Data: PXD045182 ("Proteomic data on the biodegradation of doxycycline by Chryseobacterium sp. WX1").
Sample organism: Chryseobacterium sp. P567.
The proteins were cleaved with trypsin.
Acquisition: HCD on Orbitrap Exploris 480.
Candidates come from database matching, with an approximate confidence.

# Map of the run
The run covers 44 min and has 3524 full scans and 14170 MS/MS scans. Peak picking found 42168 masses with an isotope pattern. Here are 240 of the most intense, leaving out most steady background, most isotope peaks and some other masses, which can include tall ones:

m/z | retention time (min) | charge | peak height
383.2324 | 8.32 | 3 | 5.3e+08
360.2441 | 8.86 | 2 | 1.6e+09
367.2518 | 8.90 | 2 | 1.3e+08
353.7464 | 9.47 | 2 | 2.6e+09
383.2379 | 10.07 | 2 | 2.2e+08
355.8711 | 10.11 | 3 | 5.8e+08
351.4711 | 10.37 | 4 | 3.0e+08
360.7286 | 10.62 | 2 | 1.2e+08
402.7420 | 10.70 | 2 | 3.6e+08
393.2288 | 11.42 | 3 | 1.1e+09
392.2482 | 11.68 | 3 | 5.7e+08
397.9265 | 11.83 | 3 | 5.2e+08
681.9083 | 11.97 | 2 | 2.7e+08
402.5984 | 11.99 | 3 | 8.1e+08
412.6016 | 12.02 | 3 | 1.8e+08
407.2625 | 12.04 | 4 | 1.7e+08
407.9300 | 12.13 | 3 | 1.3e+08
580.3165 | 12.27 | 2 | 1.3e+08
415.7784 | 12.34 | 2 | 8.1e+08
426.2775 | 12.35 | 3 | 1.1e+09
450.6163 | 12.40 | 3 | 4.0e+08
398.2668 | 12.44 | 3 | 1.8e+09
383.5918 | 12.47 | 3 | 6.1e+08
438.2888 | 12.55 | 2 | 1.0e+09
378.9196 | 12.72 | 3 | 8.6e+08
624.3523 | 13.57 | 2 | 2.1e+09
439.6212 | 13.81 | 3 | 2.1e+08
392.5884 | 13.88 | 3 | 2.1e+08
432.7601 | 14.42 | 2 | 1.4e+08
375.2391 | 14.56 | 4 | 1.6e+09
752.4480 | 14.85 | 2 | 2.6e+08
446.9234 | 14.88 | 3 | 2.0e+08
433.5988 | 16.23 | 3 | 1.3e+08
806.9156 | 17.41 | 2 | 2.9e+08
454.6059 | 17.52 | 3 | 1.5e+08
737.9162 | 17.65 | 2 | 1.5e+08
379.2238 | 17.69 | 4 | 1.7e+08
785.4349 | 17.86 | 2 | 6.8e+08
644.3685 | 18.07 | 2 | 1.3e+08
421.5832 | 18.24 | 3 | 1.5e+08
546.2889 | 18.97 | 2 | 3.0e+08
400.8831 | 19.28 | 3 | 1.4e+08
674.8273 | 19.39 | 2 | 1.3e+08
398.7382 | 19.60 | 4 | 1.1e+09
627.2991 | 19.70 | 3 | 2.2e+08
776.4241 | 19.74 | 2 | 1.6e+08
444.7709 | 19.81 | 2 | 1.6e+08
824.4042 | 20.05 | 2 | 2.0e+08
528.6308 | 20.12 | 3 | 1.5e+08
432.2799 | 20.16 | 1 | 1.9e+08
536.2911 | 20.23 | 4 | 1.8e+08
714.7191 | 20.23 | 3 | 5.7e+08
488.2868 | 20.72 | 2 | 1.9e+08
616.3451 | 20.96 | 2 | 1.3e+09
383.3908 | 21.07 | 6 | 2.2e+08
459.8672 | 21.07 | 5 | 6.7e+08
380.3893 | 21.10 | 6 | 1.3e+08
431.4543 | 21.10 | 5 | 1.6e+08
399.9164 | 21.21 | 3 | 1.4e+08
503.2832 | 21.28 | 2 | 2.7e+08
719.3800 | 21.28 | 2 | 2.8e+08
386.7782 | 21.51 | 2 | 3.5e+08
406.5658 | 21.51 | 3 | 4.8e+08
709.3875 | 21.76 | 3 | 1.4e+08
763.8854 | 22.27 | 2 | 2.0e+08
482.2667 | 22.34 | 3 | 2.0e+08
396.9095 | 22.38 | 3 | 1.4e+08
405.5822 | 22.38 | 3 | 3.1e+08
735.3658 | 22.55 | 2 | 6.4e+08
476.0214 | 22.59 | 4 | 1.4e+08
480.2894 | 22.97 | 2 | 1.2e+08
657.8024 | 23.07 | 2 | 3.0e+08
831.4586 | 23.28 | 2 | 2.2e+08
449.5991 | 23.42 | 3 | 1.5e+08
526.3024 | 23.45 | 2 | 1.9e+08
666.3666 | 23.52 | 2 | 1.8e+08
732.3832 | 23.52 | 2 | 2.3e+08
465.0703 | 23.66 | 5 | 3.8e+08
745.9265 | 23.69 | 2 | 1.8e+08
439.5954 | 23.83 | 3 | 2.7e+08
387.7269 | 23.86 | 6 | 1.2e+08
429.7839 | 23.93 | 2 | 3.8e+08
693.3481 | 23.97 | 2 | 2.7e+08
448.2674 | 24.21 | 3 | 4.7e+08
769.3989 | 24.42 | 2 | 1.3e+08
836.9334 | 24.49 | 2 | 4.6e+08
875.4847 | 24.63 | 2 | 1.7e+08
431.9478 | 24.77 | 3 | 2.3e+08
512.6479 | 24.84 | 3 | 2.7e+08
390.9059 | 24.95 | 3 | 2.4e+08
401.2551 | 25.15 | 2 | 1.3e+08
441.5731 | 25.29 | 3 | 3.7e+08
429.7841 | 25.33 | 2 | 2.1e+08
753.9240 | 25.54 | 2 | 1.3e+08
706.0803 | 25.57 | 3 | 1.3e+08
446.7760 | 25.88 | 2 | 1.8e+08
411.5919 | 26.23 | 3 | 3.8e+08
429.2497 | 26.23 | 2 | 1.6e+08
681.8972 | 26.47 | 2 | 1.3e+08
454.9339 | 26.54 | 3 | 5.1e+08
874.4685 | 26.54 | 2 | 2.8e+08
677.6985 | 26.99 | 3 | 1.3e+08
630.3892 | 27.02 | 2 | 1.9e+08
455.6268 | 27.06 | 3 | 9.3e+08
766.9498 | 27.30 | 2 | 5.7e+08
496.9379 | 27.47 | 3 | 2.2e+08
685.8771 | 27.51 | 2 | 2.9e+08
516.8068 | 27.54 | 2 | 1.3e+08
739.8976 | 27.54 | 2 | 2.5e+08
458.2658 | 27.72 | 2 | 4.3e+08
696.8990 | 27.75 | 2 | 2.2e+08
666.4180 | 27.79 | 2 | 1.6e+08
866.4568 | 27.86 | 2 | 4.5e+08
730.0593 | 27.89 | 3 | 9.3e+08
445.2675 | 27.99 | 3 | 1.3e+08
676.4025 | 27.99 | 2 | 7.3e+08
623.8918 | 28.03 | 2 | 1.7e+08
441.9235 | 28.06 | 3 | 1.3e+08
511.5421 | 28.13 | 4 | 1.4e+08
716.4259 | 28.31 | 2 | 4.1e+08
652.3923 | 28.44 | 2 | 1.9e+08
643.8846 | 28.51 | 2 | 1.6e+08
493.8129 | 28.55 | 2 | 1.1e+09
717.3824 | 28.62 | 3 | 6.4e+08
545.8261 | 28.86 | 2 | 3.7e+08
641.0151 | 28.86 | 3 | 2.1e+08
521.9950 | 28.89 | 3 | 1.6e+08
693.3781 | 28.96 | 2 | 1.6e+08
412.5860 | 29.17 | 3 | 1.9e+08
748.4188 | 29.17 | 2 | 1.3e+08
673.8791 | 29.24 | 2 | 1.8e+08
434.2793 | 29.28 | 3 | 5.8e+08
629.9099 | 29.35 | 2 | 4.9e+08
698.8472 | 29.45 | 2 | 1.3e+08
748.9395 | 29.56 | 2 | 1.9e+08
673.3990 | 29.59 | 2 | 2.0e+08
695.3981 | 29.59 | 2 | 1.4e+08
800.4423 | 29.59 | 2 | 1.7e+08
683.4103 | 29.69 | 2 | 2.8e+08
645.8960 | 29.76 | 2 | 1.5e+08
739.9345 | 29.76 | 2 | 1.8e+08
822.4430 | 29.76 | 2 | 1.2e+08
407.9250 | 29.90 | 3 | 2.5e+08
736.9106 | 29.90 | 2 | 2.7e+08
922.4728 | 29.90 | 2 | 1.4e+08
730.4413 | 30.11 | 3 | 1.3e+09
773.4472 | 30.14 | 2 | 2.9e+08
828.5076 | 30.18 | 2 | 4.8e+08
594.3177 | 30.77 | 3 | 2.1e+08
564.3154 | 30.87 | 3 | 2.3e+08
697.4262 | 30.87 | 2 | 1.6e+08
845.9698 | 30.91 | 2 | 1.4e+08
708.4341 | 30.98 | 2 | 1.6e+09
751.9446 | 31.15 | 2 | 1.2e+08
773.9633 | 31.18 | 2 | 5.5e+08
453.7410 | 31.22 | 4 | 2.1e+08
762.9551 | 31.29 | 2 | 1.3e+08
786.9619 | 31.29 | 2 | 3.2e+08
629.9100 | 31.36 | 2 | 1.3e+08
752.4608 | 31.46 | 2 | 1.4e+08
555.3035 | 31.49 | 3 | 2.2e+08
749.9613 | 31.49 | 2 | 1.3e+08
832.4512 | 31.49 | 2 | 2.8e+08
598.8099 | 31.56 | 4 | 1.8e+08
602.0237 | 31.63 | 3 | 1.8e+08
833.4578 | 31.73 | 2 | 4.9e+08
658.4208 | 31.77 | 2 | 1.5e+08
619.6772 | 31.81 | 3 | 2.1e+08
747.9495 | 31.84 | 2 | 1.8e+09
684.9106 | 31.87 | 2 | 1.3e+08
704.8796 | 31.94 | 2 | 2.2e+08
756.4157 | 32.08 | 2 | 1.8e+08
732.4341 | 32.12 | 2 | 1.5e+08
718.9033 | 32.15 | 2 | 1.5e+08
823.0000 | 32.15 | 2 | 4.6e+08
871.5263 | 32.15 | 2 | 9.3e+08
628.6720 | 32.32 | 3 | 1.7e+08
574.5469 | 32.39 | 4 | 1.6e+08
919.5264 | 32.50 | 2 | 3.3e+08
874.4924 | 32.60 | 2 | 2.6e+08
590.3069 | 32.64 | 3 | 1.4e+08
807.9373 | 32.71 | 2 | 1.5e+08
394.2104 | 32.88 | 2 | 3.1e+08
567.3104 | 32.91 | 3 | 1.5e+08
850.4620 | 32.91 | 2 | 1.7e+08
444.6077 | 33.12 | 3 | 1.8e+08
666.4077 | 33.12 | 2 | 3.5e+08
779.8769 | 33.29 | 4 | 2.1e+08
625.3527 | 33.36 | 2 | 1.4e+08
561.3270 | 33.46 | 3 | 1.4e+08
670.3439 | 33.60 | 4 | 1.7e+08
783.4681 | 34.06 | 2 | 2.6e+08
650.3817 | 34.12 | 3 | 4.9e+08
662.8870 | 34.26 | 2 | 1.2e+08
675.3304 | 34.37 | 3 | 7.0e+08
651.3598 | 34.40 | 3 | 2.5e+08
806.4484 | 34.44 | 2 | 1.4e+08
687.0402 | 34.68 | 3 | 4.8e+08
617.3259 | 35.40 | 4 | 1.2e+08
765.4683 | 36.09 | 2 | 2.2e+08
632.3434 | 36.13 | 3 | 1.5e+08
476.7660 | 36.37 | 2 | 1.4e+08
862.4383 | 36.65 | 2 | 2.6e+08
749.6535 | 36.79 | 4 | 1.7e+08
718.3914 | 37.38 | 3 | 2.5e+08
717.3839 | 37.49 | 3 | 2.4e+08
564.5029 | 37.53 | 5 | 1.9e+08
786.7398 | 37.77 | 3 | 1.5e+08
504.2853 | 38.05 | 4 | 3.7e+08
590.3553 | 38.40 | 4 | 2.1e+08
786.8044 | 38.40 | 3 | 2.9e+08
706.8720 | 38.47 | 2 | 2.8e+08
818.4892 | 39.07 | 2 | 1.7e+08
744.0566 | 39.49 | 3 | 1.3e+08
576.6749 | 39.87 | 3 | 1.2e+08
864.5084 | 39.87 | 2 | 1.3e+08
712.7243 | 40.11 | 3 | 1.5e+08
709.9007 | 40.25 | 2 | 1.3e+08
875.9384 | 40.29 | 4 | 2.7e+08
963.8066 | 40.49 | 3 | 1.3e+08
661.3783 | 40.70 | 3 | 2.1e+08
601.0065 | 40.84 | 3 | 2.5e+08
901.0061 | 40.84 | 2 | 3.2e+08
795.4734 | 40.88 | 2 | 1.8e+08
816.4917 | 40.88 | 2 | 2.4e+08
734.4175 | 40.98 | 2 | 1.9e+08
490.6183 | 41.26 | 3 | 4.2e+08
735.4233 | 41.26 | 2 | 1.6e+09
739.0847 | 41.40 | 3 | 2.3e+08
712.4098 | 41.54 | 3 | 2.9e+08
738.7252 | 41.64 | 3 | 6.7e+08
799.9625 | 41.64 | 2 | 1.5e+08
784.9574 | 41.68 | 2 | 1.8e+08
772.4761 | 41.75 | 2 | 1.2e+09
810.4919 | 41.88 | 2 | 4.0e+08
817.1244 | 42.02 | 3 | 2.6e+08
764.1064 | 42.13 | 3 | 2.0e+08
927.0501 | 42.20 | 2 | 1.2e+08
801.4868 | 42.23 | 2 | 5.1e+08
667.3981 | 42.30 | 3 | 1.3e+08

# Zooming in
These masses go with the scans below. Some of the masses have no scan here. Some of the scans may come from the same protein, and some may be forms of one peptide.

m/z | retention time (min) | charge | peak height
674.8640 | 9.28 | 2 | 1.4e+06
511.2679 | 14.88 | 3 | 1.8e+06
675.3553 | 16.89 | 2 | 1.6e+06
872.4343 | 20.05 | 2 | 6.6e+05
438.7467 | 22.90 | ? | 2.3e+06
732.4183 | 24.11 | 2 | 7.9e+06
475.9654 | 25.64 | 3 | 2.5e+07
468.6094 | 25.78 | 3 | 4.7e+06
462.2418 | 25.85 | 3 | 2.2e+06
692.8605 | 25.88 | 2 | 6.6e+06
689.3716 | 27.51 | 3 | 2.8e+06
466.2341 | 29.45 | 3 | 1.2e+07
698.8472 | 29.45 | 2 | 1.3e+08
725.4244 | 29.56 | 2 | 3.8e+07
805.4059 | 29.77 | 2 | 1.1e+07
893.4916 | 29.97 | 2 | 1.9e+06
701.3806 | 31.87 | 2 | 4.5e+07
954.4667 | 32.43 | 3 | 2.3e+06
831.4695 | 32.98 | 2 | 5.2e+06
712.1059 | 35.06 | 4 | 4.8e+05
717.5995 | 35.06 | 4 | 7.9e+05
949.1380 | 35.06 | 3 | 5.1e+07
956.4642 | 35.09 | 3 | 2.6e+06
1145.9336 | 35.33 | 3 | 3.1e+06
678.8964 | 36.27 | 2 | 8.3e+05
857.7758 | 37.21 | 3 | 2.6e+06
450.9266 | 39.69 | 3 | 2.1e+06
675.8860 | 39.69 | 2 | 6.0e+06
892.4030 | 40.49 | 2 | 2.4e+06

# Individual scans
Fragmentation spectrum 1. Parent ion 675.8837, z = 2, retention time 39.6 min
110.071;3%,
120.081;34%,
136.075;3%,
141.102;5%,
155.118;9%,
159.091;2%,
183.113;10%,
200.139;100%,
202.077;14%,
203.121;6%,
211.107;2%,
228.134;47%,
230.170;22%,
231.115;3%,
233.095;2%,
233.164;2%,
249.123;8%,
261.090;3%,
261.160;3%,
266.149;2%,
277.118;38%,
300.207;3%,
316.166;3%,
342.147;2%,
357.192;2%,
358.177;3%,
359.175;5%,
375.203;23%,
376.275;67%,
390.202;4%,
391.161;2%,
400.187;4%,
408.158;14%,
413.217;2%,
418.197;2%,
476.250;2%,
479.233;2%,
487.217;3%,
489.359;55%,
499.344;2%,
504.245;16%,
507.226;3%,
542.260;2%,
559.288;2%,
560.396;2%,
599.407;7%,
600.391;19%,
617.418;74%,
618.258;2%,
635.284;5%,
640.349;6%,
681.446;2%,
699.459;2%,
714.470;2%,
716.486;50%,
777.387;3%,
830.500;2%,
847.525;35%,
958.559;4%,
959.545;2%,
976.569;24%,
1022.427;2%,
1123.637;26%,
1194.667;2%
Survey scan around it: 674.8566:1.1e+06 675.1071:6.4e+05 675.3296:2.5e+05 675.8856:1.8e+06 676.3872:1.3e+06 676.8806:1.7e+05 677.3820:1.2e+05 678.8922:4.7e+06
Shortlist:
* NIFEMVQLK(tmt), 99%
Fragment ions: immonium F 120.081, a2 200.139, int. MV-CO 203.121, b2-NH3 211.107, b2 228.134, tag ion 230.170, int. MV 231.115, int. EM-CO 233.095, int. IF-CO 233.164, int. FE-CO 249.123, int. EM 261.090, int. IF 261.160, int. FE 277.118, b3-H2O 357.192, b3-NH3 358.177, int. MVQ 359.175, b3 375.203, y1 376.275, int. IFE 390.202, int. FEM 408.158, a4 476.250, b4-NH3 487.217, y2 489.359, b4 504.245, int. FEMV 507.226, y3-H2O 599.407, y3-NH3 600.391, y3 617.418, b5-NH3 618.258, b5 635.284, y4-NH3 699.459, y4 716.486, y5-NH3 830.500, y5 847.525, y6-H2O 958.559, y6-NH3 959.545, y6 976.569, y7 1123.637

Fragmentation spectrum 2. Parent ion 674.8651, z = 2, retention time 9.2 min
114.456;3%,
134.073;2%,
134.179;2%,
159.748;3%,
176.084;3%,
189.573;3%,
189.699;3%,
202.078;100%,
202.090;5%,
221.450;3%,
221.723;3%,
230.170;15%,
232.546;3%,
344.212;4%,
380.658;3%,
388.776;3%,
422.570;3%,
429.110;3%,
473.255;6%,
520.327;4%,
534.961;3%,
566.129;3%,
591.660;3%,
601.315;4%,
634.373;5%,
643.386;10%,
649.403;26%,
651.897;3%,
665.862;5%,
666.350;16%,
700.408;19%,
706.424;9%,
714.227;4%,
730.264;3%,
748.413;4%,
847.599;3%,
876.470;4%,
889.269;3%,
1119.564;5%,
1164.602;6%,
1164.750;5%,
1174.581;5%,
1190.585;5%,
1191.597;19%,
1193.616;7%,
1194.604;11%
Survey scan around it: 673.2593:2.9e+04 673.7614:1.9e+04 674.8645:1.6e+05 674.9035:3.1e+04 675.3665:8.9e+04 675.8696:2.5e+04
Shortlist:
* (tmt)-NEQNNSGK(tmt), 90%
Fragment ions: tag ion 230.170, b1 344.212, b2 473.255, y3 520.327, b3 601.315, y4 634.373, precursor-H2O²⁺ 665.862, precursor-NH3²⁺ 666.350, y5 748.413, y6 876.470

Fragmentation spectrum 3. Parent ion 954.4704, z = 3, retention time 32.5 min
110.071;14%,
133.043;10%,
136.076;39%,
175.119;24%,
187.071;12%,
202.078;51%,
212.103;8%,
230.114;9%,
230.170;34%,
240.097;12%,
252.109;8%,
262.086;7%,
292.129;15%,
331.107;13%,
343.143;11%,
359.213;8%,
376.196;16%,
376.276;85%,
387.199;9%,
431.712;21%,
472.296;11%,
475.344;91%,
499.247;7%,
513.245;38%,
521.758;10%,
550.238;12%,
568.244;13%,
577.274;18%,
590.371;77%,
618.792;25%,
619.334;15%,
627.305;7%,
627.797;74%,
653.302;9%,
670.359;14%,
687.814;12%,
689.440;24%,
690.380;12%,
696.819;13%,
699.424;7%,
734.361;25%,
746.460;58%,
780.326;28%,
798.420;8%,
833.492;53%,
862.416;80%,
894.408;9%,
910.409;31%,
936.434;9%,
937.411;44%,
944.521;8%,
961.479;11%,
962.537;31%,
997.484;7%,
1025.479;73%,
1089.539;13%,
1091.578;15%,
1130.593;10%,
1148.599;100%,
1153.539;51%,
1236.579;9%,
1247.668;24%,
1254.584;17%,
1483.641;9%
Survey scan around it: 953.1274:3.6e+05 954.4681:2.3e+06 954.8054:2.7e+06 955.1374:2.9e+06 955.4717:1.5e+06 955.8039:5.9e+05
Shortlist:
* (tmt)-ELM(ox)DQYQTC(cam)SLVGEESGVDVK(tmt), 99%
Fragment ions: immonium C(cam) 133.043, immonium Y 136.076, int. GE 187.071, int. QT-H2O 212.103, int. QT 230.114, tag ion 230.170, int. TC(cam) 262.086, int. QY 292.129, b1 359.213, y1 376.276, b2 472.296, y2 475.344, y3 590.371, b3 619.334, b4-CH4SO 670.359, y4 689.440, b4 734.361, y5 746.460, b5-CH4SO 798.420, y6 833.492, b5 862.416, y7-H2O 944.521, b6-CH4SO 961.479, y7 962.537, a6 997.484, b6 1025.479, b7-CH4SO 1089.539, y8 1091.578, y9-H2O 1130.593, y9 1148.599, b7 1153.539, b8-H2O 1236.579, y10 1247.668, b8 1254.584, b10-H2O 1483.641

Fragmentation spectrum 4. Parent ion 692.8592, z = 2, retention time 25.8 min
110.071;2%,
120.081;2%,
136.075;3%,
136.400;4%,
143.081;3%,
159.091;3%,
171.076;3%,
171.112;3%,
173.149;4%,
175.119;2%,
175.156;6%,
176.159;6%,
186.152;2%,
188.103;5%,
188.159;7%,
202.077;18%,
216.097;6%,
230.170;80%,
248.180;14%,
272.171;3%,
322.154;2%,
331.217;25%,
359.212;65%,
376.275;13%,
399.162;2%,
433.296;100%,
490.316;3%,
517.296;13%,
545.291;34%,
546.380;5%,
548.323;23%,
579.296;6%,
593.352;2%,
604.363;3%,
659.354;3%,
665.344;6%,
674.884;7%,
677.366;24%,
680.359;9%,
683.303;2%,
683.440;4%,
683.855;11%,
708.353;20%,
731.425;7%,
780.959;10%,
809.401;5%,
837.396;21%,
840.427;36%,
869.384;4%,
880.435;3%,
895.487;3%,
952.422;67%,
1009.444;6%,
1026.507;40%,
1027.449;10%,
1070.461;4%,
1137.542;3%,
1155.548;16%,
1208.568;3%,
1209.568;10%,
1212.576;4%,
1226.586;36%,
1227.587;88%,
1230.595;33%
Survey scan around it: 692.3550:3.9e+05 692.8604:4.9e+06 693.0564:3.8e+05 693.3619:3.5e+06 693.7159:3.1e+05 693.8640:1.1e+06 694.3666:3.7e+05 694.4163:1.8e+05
Shortlist:
* (tmt)-EWYEDGK(tmt), 95%
Fragment ions: immonium Y 136.075, immonium W 159.091, tag ion 230.170, a1 331.217, b1 359.212, y1 376.275, y2 433.296, a2 517.296, b2 545.291, y3 548.323, y4-H2O 659.354, y4 677.366, a3 680.359, precursor-H2O²⁺ 683.855, b3 708.353, a4 809.401, b4 837.396, y5 840.427, b5 952.422, b6 1009.444, y6 1026.507

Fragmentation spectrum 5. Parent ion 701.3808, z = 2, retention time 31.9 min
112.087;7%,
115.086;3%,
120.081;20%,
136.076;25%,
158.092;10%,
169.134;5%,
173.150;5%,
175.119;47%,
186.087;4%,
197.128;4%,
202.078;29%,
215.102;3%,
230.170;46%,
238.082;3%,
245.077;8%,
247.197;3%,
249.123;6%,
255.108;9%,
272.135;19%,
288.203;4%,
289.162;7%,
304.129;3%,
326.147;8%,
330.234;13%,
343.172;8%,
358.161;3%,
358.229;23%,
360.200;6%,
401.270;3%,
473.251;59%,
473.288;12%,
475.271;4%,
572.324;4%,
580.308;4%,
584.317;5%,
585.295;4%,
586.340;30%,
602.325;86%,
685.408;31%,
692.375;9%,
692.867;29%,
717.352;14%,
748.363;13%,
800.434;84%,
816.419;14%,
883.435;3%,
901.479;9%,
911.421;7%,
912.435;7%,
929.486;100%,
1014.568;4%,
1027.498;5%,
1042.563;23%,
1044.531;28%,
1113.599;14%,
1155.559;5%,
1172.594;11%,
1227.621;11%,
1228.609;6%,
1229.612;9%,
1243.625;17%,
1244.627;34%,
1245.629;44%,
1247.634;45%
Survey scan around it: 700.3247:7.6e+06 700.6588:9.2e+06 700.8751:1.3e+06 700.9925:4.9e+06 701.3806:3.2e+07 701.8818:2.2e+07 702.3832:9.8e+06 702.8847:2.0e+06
Shortlist:
* (tmt)-QDLVDELANR, 99%
Fragment ions: immonium R-NH3 112.087, y1-NH3 158.092, y1 175.119, int. AN 186.087, int. VD 215.102, tag ion 230.170, int. DE 245.077, y2-NH3 272.135, y2 289.162, a1 330.234, y3-NH3 343.172, int. DEL 358.161, b1 358.229, y3 360.200, b2 473.251, y4 473.288, y5-H2O 584.317, y5-NH3 585.295, b3 586.340, y5 602.325, b4 685.408, precursor-H2O²⁺ 692.375, precursor-NH3²⁺ 692.867, y6 717.352, b5 800.434, y7 816.419, a6 901.479, b6 929.486, a7 1014.568, y9-NH3 1027.498, b7 1042.563, y9 1044.531, b8 1113.599

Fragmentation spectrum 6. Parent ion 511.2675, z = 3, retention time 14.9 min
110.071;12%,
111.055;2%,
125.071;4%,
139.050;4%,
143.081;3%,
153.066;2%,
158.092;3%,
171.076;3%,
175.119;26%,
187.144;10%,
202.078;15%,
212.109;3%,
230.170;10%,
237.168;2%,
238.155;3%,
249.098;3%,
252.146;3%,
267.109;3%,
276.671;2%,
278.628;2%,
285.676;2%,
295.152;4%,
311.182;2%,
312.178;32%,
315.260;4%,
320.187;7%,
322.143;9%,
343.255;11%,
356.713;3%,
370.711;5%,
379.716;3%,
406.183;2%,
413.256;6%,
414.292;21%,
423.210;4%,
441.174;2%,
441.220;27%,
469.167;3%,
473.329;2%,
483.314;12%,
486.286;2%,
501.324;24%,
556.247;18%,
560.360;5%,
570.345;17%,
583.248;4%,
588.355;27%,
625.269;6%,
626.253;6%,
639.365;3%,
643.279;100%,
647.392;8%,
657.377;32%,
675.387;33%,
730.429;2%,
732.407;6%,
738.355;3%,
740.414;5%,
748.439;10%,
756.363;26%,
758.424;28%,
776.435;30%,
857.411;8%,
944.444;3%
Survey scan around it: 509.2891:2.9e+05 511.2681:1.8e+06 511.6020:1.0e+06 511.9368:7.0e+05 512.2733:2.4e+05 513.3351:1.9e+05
Shortlist:
* (tmt)-IASSSTISDEHR, 99%
Fragment ions: immonium H 110.071, y1-NH3 158.092, y1 175.119, y3-H2O²⁺ 212.109, tag ion 230.170, int. EH-H2O 249.098, int. EH 267.109, y4²⁺ 278.628, y2-NH3 295.152, y2 312.178, a1 315.260, y5²⁺ 322.143, b1 343.255, b2 414.292, y3-H2O 423.210, y3 441.220, int. SDEH 469.167, a3 473.329, b3-H2O 483.314, b3 501.324, y4 556.247, a4 560.360, b4-H2O 570.345, b4 588.355, y5-H2O 625.269, y5-NH3 626.253, y5 643.279, a5 647.392, b5-H2O 657.377, b5 675.387, y6-H2O 738.355, a6 748.439, y6 756.363, b6-H2O 758.424, b6 776.435, y7 857.411, y8 944.444

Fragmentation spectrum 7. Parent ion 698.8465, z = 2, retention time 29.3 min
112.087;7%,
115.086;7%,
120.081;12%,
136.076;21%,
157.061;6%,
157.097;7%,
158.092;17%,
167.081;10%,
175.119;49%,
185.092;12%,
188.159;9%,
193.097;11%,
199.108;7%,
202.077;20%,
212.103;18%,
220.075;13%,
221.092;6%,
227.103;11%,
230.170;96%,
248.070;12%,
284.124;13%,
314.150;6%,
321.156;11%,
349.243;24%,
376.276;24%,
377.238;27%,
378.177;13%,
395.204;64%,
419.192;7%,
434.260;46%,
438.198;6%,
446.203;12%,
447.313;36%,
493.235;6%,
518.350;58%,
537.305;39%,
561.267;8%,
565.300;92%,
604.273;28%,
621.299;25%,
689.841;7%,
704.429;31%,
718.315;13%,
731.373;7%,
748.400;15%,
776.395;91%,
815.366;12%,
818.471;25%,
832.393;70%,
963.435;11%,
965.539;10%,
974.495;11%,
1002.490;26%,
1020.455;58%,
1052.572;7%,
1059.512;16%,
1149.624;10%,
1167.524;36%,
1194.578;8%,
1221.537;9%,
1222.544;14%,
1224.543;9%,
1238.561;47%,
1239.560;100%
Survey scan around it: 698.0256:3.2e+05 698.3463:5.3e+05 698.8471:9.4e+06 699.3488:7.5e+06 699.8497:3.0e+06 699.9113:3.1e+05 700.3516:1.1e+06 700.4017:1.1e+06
Shortlist:
* (tmt)-FGMPNPEGYR, 99%
Fragment ions: immonium R-NH3 112.087, immonium F 120.081, immonium Y 136.076, y1-NH3 158.092, y1 175.119, int. GY-CO 193.097, int. PE-CO 199.108, int. PN 212.103, int. GY 221.092, int. PE 227.103, tag ion 230.170, int. PEG 284.124, y2-NH3 321.156, a1 349.243, b1 377.238, y3-NH3 378.177, y3 395.204, b2 434.260, int. PNPE 438.198, a3 537.305, b3 565.300, y5-NH3 604.273, y5 621.299, precursor-H2O²⁺ 689.841, y6-NH3 718.315, a5 748.400, b5 776.395, y7-NH3 815.366, y7 832.393, y8 963.435, a7 974.495, b7 1002.490, y9 1020.455, b8 1059.512

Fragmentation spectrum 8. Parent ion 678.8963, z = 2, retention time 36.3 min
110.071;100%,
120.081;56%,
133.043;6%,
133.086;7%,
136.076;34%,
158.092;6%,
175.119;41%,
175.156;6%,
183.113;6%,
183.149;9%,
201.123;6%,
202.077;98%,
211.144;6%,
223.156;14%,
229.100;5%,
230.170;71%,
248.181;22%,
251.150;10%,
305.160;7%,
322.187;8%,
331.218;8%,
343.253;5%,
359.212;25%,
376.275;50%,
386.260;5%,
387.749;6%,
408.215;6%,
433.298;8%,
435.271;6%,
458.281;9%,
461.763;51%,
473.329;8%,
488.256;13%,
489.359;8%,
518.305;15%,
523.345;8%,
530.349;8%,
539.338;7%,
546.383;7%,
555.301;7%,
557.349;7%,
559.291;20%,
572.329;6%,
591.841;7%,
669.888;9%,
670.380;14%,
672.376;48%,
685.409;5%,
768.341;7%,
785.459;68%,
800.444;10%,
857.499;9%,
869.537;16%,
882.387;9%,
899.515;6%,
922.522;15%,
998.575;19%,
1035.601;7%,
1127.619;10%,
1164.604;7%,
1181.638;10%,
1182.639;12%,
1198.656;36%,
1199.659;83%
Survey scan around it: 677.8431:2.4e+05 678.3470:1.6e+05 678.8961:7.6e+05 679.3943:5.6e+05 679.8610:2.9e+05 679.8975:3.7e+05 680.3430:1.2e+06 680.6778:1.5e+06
Shortlist:
* (tmt)-EEALIHLFR, 99%
Fragment ions: immonium H 110.071, immonium F 120.081, y1-NH3 158.092, y1 175.119, int. IH-CO 223.156, tag ion 230.170, int. IH 251.150, y2-NH3 305.160, y2 322.187, a1 331.218, b1 359.212, y3 435.271, b6²⁺ 461.763, b2 488.256, b7²⁺ 518.305, y4-NH3 555.301, b3 559.291, y4 572.329, b8²⁺ 591.841, precursor-H2O²⁺ 669.888, precursor-NH3²⁺ 670.380, b4 672.376, y5 685.409, b5 785.459, y7 869.537, b6 922.522, y8 998.575, b7 1035.601

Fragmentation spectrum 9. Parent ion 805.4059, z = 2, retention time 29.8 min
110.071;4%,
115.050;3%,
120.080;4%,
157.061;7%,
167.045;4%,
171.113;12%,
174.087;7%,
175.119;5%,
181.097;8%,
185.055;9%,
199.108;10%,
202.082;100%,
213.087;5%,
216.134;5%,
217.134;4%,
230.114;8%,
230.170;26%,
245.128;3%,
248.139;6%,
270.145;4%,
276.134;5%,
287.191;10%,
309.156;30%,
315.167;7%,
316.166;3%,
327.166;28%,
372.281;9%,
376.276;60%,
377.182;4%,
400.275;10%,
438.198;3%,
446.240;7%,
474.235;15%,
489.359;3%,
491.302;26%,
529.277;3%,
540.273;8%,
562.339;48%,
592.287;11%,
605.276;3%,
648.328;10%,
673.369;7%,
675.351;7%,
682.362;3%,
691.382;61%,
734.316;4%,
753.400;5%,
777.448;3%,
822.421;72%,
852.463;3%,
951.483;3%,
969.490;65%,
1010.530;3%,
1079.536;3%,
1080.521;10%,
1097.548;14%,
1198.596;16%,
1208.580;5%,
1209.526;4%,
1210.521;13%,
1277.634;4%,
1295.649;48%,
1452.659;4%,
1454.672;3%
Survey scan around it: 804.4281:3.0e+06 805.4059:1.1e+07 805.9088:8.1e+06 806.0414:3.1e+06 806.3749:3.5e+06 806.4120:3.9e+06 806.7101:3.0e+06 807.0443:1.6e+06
Shortlist:
* SNIPTQFMEADK(tmt), 99%
Fragment ions: immonium F 120.080, int. PT-CO 171.113, a2 174.087, int. PT-H2O 181.097, b2-NH3 185.055, int. PT 199.108, b2 202.082, int. TQ 230.114, tag ion 230.170, int. QF-CO 248.139, int. QF 276.134, int. PTQ-H2O 309.156, b3 315.167, int. PTQ 327.166, y1 376.276, int. TQF 377.182, int. PTQF 474.235, y2 491.302, y7-H2O²⁺ 540.273, y3 562.339, int. PTQFM 605.276, y9²⁺ 648.328, y4-H2O 673.369, y4 691.382, int. PTQFME 734.316, y5 822.421, y6-H2O 951.483, y6 969.490, y7-H2O 1079.536, y7-NH3 1080.521, y7 1097.548, y8 1198.596, y9-H2O 1277.634, y9 1295.649

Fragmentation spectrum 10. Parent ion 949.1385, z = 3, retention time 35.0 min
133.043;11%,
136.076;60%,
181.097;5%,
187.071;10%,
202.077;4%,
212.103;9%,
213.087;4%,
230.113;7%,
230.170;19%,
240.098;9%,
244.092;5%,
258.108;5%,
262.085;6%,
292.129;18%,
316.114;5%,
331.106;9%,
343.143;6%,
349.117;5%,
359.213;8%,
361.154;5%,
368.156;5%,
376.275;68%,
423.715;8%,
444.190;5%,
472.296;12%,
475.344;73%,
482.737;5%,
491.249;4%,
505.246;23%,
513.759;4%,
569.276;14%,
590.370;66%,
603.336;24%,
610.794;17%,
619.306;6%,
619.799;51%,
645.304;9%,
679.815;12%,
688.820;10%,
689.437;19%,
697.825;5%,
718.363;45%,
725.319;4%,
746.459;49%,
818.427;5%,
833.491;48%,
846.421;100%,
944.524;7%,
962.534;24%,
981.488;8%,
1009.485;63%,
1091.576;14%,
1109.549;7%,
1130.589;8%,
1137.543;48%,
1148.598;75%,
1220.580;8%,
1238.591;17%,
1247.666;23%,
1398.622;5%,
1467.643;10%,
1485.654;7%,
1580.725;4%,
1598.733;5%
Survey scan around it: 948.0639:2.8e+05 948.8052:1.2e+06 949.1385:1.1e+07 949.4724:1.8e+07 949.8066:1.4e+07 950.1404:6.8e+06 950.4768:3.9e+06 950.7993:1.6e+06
Relative to scan 3, this peptide measures about 16.00 Da lighter. Shared peaks include that scan's y3, y4, y5, y6, y7, y8, y9 and y10. Shifted by that mass: that scan's b3 to 603.336, b4 to 718.363, b5 to 846.421, b6 to 1009.485, b7 to 1137.543.
Shortlist:
* (tmt)-ELMDQYQTC(cam)SLVGEESGVDVK(tmt), 99%
Fragment ions: immonium C(cam) 133.043, immonium Y 136.076, int. GE 187.071, int. QT-H2O 212.103, int. QT 230.113, tag ion 230.170, int. DQ 244.092, int. TC(cam) 262.085, int. QY 292.129, int. GEE 316.114, int. TC(cam)S-H2O 331.106, int. C(cam)SL-H2O 343.143, int. TC(cam)S 349.117, b1 359.213, int. C(cam)SL 361.154, y1 376.275, b2 472.296, y2 475.344, y3 590.370, b3 603.336, y4 689.437, b4 718.363, y5 746.459, a5 818.427, y6 833.491, b5 846.421, y7-H2O 944.524, y7 962.534, a6 981.488, b6 1009.485, y8 1091.576, a7 1109.549, y9-H2O 1130.589, b7 1137.543, y9 1148.598, b8-H2O 1220.580, b8 1238.591, y10 1247.666, b9 1398.622, b10-H2O 1467.643, b10 1485.654, b11-H2O 1580.725, b11 1598.733

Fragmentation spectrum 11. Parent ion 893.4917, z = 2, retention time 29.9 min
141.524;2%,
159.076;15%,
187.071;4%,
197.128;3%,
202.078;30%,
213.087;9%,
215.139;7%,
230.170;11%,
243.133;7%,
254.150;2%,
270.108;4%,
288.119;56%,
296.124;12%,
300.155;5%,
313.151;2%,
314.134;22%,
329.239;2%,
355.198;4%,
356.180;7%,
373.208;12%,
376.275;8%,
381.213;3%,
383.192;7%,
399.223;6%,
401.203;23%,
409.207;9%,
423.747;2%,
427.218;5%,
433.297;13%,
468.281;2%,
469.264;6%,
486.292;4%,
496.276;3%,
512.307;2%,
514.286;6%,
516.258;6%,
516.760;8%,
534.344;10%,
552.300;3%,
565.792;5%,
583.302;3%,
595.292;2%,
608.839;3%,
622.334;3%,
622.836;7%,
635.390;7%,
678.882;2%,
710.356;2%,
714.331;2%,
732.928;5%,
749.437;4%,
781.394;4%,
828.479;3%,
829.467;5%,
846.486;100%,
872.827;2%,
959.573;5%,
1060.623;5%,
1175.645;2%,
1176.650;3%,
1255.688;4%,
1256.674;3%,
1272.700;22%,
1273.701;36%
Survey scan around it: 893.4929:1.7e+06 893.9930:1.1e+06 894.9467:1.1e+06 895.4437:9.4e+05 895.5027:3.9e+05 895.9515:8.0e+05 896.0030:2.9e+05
Shortlist:
* TGEILPDTIPNTTGK(tmt), 99%
Fragment ions: b2 159.076, int. GE 187.071, int. TI-H2O 197.128, int. PD 213.087, int. TI 215.139, tag ion 230.170, int. EI 243.133, b3-H2O 270.108, b3 288.119, int. PDT-H2O 296.124, int. GEI 300.155, int. PNT 313.151, int. PDT 314.134, a4 373.208, y1 376.275, b4-H2O 383.192, b4 401.203, int. LPDT 427.218, y2 433.297, a5 486.292, b5-H2O 496.276, b5 514.286, y3 534.344, y4 635.390, y5 749.437, y6-H2O 828.479, y6-NH3 829.467, y6 846.486, y7 959.573, y8 1060.623, y9 1175.645, y9 M+1 1176.650, y10 1272.700

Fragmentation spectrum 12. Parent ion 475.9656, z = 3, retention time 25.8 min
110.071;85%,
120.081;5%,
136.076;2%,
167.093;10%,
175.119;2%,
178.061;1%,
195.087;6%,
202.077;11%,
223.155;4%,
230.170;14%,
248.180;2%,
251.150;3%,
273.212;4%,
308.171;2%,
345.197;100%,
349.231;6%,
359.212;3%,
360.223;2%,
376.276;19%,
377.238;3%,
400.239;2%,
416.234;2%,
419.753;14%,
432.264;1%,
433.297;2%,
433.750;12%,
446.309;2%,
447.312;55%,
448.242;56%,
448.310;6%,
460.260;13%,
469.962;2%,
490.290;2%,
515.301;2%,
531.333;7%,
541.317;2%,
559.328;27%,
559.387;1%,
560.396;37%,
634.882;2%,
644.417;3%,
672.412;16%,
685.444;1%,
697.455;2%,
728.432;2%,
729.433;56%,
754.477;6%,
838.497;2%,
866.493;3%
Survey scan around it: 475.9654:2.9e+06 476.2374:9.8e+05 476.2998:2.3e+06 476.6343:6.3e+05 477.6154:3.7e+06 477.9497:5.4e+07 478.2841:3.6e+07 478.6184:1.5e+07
Shortlist:
* (tmt)-ETVIGHLAK(tmt), 99%
Fragment ions: immonium H 110.071, int. GH-CO 167.093, int. GH 195.087, int. HL-CO 223.155, tag ion 230.170, int. HL 251.150, int. IGH 308.171, y4²⁺ 349.231, b1 359.212, y1 376.276, a2 432.264, b6²⁺ 433.750, y2 447.312, b2 460.260, precursor-H2O³⁺ 469.962, b7²⁺ 490.290, a3 531.333, b3-H2O 541.317, b3 559.328, y3 560.396, a4 644.417, b4 672.412, y4 697.455, b5 729.433, y5 754.477, a6 838.497, b6 866.493

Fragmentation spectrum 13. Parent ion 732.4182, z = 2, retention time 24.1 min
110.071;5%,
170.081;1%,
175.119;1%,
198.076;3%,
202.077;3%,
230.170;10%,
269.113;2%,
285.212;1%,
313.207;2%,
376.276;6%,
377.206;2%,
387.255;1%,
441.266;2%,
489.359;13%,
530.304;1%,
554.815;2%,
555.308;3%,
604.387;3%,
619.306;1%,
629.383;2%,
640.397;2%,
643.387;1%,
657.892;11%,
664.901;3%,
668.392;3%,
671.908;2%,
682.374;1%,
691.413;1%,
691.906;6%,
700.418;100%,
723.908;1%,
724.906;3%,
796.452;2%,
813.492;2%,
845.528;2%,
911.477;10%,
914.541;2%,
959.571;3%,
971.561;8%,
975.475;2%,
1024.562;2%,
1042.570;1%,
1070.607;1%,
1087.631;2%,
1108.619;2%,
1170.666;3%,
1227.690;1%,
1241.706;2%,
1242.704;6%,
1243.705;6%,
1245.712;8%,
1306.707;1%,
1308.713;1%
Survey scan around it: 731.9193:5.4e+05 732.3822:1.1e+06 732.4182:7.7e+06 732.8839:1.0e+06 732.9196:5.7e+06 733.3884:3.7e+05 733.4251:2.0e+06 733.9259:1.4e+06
Shortlist:
* (tmt)-M(ox)QNIQDLK(tmt), 90%
Fragment ions: tag ion 230.170, y1 376.276, b1 377.206, b2-CH4SO 441.266, y2 489.359, b3-CH4SO 555.308, y3 604.387, b3 619.306, b4-CH4SO 668.392, precursor-CH4SO²⁺ 700.418, precursor-NH3²⁺ 723.908, b5-CH4SO 796.452, y5 845.528, b6-CH4SO 911.477, y6 959.571, b6 975.475, b7-CH4SO 1024.562, y7-NH3 1070.607, y7 1087.631

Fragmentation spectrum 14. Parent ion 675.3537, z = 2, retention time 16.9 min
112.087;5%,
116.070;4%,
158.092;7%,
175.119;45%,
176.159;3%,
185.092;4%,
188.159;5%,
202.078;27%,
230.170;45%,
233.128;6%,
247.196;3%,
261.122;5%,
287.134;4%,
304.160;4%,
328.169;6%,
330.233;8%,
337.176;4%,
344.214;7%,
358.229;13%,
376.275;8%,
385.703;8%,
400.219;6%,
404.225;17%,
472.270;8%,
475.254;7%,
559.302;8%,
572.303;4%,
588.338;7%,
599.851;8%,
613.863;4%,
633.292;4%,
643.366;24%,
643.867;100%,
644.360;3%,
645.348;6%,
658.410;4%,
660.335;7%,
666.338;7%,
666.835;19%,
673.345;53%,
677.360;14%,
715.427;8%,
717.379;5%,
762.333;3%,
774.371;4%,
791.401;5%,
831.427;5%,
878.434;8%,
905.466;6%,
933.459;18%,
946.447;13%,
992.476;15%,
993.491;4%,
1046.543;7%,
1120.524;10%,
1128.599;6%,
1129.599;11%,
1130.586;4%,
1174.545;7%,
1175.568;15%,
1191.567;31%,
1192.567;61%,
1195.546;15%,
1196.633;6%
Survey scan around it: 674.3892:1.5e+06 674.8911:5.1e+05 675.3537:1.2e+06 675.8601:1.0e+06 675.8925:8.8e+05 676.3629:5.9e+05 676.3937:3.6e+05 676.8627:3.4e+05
Shortlist:
* (tmt)-QNSNPYLER, 99%
Fragment ions: immonium R-NH3 112.087, y1-NH3 158.092, y1 175.119, tag ion 230.170, y2-NH3 287.134, y2 304.160, a1 330.233, b1 358.229, y3-NH3 400.219, b2 472.270, b3 559.302, a4 645.348, y5-NH3 660.335, precursor-NH3²⁺ 666.835, b4 673.345, y5 677.360, y6-NH3 774.371, y6 791.401, y7 878.434, a6 905.466, b6 933.459, y8 992.476, b7 1046.543

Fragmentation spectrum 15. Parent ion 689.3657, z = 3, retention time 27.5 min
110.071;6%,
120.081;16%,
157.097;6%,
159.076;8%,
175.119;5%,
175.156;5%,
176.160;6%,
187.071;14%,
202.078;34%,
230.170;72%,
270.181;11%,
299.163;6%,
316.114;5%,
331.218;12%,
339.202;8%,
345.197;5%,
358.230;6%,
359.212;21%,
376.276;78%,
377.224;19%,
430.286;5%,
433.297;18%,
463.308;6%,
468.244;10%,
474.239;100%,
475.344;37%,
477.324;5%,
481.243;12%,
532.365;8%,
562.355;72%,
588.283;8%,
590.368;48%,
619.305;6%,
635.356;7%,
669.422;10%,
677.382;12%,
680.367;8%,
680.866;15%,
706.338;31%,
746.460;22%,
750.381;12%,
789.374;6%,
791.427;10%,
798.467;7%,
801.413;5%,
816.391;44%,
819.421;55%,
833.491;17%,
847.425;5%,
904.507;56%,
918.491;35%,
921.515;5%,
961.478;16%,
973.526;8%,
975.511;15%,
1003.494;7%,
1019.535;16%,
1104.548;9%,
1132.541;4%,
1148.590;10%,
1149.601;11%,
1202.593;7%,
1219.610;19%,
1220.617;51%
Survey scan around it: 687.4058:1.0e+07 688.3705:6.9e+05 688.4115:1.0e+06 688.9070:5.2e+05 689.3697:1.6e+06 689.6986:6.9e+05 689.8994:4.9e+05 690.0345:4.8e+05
Compared with scan 10, this peptide measures about 779.32 Da lighter. Recurring here: that scan's y1, y2, y3, y5, y6 and y9. Shifted by that mass: scan 10's b7 to 358.230 (b1 here), b9 to 619.305 (b3 here), b10 to 706.338 (b4 here), b11 to 819.421 (b5 here).
Shortlist:
* (tmt)-QTC(cam)SLVGEESGVDVK(tmt), 99%
Fragment ions: tag ion 230.170, int. LVG 270.181, int. GEE 316.114, b1 358.230, y1 376.276, y2 475.344, y3 590.368, b3 619.305, b4 706.338, y5 746.460, a5 791.427, b5-H2O 801.413, b5 819.421, y6 833.491, b6 918.491, b7 975.511, b8 1104.548, y9 1148.590, y9 M+1 1149.601

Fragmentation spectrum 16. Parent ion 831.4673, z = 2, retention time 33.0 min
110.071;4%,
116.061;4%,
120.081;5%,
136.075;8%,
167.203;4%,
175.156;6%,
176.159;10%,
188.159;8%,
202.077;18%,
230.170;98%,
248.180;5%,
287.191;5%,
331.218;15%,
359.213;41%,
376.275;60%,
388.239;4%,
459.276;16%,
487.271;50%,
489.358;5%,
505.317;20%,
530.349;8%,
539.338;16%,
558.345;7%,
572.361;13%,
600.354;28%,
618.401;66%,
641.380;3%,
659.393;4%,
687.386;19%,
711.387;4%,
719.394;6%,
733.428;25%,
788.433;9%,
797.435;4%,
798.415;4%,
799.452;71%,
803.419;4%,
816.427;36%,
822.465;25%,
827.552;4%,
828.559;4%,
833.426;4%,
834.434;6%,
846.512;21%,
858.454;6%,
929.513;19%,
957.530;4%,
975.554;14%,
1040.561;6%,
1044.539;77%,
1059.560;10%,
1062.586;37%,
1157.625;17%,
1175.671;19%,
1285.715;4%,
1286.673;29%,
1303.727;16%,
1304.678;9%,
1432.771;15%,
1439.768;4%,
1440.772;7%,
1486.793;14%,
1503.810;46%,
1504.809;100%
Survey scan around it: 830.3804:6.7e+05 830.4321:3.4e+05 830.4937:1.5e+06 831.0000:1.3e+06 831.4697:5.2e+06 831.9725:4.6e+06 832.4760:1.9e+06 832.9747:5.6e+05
Shortlist:
* (tmt)-EQLSELDLEK(tmt), 90%
Fragment ions: tag ion 230.170, a1 331.218, b1 359.213, y1 376.275, a2 459.276, b2 487.271, y2 505.317, a3 572.361, b3 600.354, y3 618.401, a4 659.393, b4 687.386, y4 733.428, a5 788.433, b5-H2O 798.415, b5 816.427, precursor-H2O²⁺ 822.465, y5 846.512, b6 929.513, y6 975.554, b7 1044.539, y7 1062.586, b8 1157.625, y8 1175.671, y9-H2O 1285.715, b9 1286.673, y9 1303.727

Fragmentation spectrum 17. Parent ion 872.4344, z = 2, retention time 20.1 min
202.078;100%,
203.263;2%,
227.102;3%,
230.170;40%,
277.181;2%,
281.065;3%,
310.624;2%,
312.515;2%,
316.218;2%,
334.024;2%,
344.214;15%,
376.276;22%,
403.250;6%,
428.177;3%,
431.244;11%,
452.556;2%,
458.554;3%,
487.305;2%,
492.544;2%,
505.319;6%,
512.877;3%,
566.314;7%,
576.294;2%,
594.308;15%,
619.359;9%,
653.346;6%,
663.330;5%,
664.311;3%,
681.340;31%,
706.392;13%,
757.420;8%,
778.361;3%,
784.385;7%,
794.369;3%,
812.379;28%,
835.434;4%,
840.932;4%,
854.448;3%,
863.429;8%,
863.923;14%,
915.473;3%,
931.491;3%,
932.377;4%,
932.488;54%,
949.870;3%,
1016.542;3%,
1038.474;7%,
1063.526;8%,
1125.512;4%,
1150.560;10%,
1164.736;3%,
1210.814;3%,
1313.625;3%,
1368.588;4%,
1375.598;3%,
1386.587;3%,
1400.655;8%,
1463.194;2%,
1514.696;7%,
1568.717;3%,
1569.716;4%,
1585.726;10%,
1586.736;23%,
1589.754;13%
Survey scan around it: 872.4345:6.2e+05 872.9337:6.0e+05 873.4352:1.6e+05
Shortlist:
* (tmt)-NSYSMPESNEK(tmt), 99%
Fragment ions: int. PE 227.102, tag ion 230.170, a1 316.218, b1 344.214, y1 376.276, a2 403.250, int. PESN 428.177, b2 431.244, y2-H2O 487.305, y2 505.319, a3 566.314, b3-H2O 576.294, b3 594.308, y3 619.359, a4 653.346, b4-H2O 663.330, b4-NH3 664.311, b4 681.340, y4 706.392, a5 784.385, b5-H2O 794.369, b5 812.379, y5 835.434, precursor-H2O²⁺ 863.429, precursor-NH3²⁺ 863.923, y6 932.488, b7 1038.474, y7 1063.526, b8 1125.512, y8 1150.560, y9 1313.625, b10 1368.588, y10 1400.655

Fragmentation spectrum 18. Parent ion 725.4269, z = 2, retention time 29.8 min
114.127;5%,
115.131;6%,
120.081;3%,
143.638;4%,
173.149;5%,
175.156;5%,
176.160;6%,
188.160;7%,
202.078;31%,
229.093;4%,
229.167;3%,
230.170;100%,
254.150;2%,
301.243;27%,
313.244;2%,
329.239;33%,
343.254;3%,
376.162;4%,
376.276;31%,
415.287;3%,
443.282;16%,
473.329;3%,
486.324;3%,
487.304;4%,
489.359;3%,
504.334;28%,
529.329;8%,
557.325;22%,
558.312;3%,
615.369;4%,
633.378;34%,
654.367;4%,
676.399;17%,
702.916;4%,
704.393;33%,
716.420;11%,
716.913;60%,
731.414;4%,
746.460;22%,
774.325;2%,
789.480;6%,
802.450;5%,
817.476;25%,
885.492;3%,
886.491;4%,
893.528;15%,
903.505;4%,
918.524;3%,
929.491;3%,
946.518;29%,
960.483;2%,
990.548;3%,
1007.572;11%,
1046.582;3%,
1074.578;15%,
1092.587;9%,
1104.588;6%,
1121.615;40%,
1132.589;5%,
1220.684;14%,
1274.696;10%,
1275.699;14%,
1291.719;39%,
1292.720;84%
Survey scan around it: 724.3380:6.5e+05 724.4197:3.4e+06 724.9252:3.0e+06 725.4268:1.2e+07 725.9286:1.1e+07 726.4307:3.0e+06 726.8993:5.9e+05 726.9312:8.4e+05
Shortlist:
* (tmt)-VNNFIEQK(tmt), 98%
Fragment ions: immonium F 120.081, int. NN 229.093, tag ion 230.170, a1 301.243, b1 329.239, int. NNF 376.162, y1 376.276, a2 415.287, b2 443.282, y2-H2O 486.324, y2-NH3 487.304, y2 504.334, a3 529.329, b3 557.325, y3-H2O 615.369, y3 633.378, a4 676.399, b4 704.393, precursor-H2O²⁺ 716.420, precursor-NH3²⁺ 716.913, y4 746.460, a5 789.480, b5 817.476, y5 893.528, a6 918.524, b6-NH3 929.491, b6 946.518, y6-NH3 990.548, y6 1007.572, a7 1046.582, b7 1074.578, y7-NH3 1104.588, y7 1121.615

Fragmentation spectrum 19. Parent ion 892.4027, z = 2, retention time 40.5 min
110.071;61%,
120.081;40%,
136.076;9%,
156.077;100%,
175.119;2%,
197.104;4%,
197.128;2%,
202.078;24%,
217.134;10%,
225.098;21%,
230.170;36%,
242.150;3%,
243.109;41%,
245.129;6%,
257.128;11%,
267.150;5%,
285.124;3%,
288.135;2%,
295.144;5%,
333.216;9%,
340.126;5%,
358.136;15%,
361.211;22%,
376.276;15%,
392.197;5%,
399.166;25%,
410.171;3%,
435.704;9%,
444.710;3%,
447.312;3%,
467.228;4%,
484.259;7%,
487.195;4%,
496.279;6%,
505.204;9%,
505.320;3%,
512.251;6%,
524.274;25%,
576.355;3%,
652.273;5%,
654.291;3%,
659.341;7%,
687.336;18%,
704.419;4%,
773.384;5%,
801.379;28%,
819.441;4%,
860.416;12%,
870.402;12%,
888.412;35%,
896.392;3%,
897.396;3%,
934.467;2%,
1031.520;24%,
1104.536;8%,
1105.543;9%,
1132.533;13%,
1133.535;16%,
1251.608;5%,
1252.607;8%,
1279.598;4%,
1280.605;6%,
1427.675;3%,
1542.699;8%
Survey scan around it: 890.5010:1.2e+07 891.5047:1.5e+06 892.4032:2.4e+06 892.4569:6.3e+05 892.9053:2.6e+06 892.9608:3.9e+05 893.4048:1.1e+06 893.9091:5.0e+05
Shortlist:
* (tmt)-MYYNSPFFFDSH, 99%
Fragment ions: immonium H 110.071, immonium F 120.081, immonium Y 136.076, y1 156.077, int. PF-CO 217.134, y2-H2O 225.098, tag ion 230.170, y2 243.109, int. PF 245.129, int. FF-CO 267.150, int. FF 295.144, a1 333.216, y3-H2O 340.126, y3 358.136, b1 361.211, int. PFF 392.197, int. FFD 410.171, y4-H2O 487.195, a2 496.279, y4 505.204, b2 524.274, y5 652.273, int. PFFFD 654.291, a3 659.341, b3 687.336, a4 773.384, b4 801.379, a5 860.416, b5-H2O 870.402, b5 888.412, y7 896.392, y7 M+1 897.396, a7 1104.536, a7 M+1 1105.543, b7 1132.533, b7 M+1 1133.535, a8 1251.608, b8 1279.598, b8 M+1 1280.605

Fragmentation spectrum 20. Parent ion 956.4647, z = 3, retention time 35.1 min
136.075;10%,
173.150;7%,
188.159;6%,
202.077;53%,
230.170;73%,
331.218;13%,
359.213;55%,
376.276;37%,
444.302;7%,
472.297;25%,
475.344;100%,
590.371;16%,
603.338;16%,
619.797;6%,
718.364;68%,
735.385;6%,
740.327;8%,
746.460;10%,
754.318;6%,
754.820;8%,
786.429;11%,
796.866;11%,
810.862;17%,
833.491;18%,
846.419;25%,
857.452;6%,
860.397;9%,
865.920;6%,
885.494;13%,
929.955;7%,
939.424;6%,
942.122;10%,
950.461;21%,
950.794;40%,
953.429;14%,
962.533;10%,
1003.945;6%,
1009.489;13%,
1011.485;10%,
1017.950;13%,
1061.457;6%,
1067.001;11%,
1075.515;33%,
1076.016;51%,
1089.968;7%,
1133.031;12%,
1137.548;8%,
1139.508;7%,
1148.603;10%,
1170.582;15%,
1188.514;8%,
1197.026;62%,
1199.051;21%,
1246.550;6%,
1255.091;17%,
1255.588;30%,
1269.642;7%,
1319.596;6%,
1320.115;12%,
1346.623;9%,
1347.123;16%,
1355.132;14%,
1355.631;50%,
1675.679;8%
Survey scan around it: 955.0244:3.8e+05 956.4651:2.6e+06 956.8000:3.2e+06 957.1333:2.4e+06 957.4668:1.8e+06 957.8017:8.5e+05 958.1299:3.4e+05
Against scan 10, this peptide measures about 21.98 Da heavier. Shared peaks include that scan's b6, b7, y1, y2, y3, y5, y6 and y7. Shifted by that mass: that scan's y9 to 1170.582, y10 to 1269.642.
Shortlist:
* (tmt)-ELMDQYQTC(cam)SLVGEESGVDVK(tmt), carrying a sodium ion in place of a proton (+21.982 Da) at an undetermined site, 90%
Fragment ions: immonium Y 136.075, tag ion 230.170, a1 331.218, b1 359.213, y1 376.276, a2 444.302, b2 472.297, y2 475.344, y3 590.371, b3 603.338, b4 718.364, y12²⁺ 735.385, y5 746.460, y6 833.491, b5 846.419, y14²⁺ 865.920, y15²⁺ 929.955, precursor-H2O³⁺ 950.461, precursor-NH3³⁺ 950.794, y7 962.533, b6 1009.489, y16²⁺ 1011.485, y17-NH3²⁺ 1067.001, y17²⁺ 1075.515, y17²⁺ M+1 1076.016, y18²⁺ 1133.031, b7 1137.548, y9 1170.582, y20²⁺ 1255.091, y20²⁺ M+1 1255.588, y10 1269.642

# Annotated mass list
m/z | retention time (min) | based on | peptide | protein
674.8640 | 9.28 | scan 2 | (tmt)-NEQNNSGK(tmt) | Tetratricopeptide repeat protein (A0A411DJ16)
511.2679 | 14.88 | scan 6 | (tmt)-IASSSTISDEHR | Proline-specific endopeptidase (A0A411DRD6)
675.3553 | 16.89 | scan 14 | (tmt)-QNSNPYLER | hemA
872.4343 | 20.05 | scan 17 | (tmt)-NSYSMPESNEK(tmt) | Tetratricopeptide repeat protein (A0A411DJ16)
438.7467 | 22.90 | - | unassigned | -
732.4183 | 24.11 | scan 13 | (tmt)-M(ox)QNIQDLK(tmt) | Uncharacterized protein (A0A411DS15)
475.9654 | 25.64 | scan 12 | (tmt)-ETVIGHLAK(tmt) | AAA family ATPase (A0A411DK85)
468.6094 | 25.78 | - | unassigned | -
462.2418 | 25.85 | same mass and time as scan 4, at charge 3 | (tmt)-EWYEDGK(tmt) | Proline-specific endopeptidase (A0A411DRD6)
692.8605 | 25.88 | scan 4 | (tmt)-EWYEDGK(tmt) | Proline-specific endopeptidase (A0A411DRD6)
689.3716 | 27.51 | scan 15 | (tmt)-QTC(cam)SLVGEESGVDVK(tmt) | accA
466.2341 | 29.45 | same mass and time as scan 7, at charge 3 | (tmt)-FGMPNPEGYR | accA
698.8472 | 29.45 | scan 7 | (tmt)-FGMPNPEGYR | accA
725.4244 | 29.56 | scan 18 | (tmt)-VNNFIEQK(tmt) | AAA family ATPase (A0A411DK85)
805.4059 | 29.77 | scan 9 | SNIPTQFMEADK(tmt) | Uncharacterized protein (A0A411DS15)
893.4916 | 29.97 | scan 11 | TGEILPDTIPNTTGK(tmt) | Proline-specific endopeptidase (A0A411DRD6)
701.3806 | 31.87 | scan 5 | (tmt)-QDLVDELANR | Uncharacterized protein (A0A411DS15)
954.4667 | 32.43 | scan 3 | (tmt)-ELM(ox)DQYQTC(cam)SLVGEESGVDVK(tmt) | accA
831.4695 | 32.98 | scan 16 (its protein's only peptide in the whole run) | (tmt)-EQLSELDLEK(tmt) | TolC family protein (A0A411DLX9) (rests on one peptide)
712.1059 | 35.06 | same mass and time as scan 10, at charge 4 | (tmt)-ELMDQYQTC(cam)SLVGEESGVDVK(tmt) | accA
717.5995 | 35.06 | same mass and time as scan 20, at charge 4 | (tmt)-ELMDQYQTC(cam)SLVGEESGVDVK(tmt) with a sodium ion in place of a proton (+21.982 Da) (unlocalised) | accA
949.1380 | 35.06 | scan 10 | (tmt)-ELMDQYQTC(cam)SLVGEESGVDVK(tmt) | accA
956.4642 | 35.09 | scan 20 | (tmt)-ELMDQYQTC(cam)SLVGEESGVDVK(tmt) with a sodium ion in place of a proton (+21.982 Da) (unlocalised) | accA
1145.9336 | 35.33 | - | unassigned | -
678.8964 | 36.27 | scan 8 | (tmt)-EEALIHLFR | hemA
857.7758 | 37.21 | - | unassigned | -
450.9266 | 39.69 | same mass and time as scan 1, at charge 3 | NIFEMVQLK(tmt) | accA
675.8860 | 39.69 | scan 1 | NIFEMVQLK(tmt) | accA
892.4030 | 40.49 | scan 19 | (tmt)-MYYNSPFFFDSH | AAA family ATPase (A0A411DK85)

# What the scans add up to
- Scans 1, 3, 7, 10, 15 and 20: 4 peptides of Acetyl-coenzyme A carboxylase carboxyl transferase subunit alpha (accA, A0A411DHZ3, Chryseobacterium indologenes). These scans cover residues 12-32, 129-138 and 181-189 of its 318 residues.
- Scans 2 and 17: 2 peptides of Tetratricopeptide repeat protein (EU348_03845, A0A411DJ16, Chryseobacterium indologenes). These scans cover residues 152-159 and 235-245 of its 247 residues.
- Scans 4, 6 and 11: 3 peptides of Proline-specific endopeptidase (EU348_17750, A0A411DRD6, Chryseobacterium indologenes). These scans cover residues 159-173, 235-246 and 493-499 of its 680 residues.
- Scans 5, 9 and 13: 3 peptides of Uncharacterized protein (EU348_19125, A0A411DS15, Chryseobacterium indologenes). These scans cover residues 1-8, 35-44 and 406-417 of its 492 residues.
- Scans 8 and 14: 2 peptides of Glutamyl-tRNA reductase (hemA, A0A0N0ZV39, Chryseobacterium indologenes). These scans cover residues 99-107 and 138-146 of its 424 residues.
- Scans 12, 18 and 19: 3 peptides of AAA family ATPase (EU348_05970, A0A411DK85, Chryseobacterium indologenes). These scans cover residues 164-175, 512-519 and 636-644 of its 708 residues.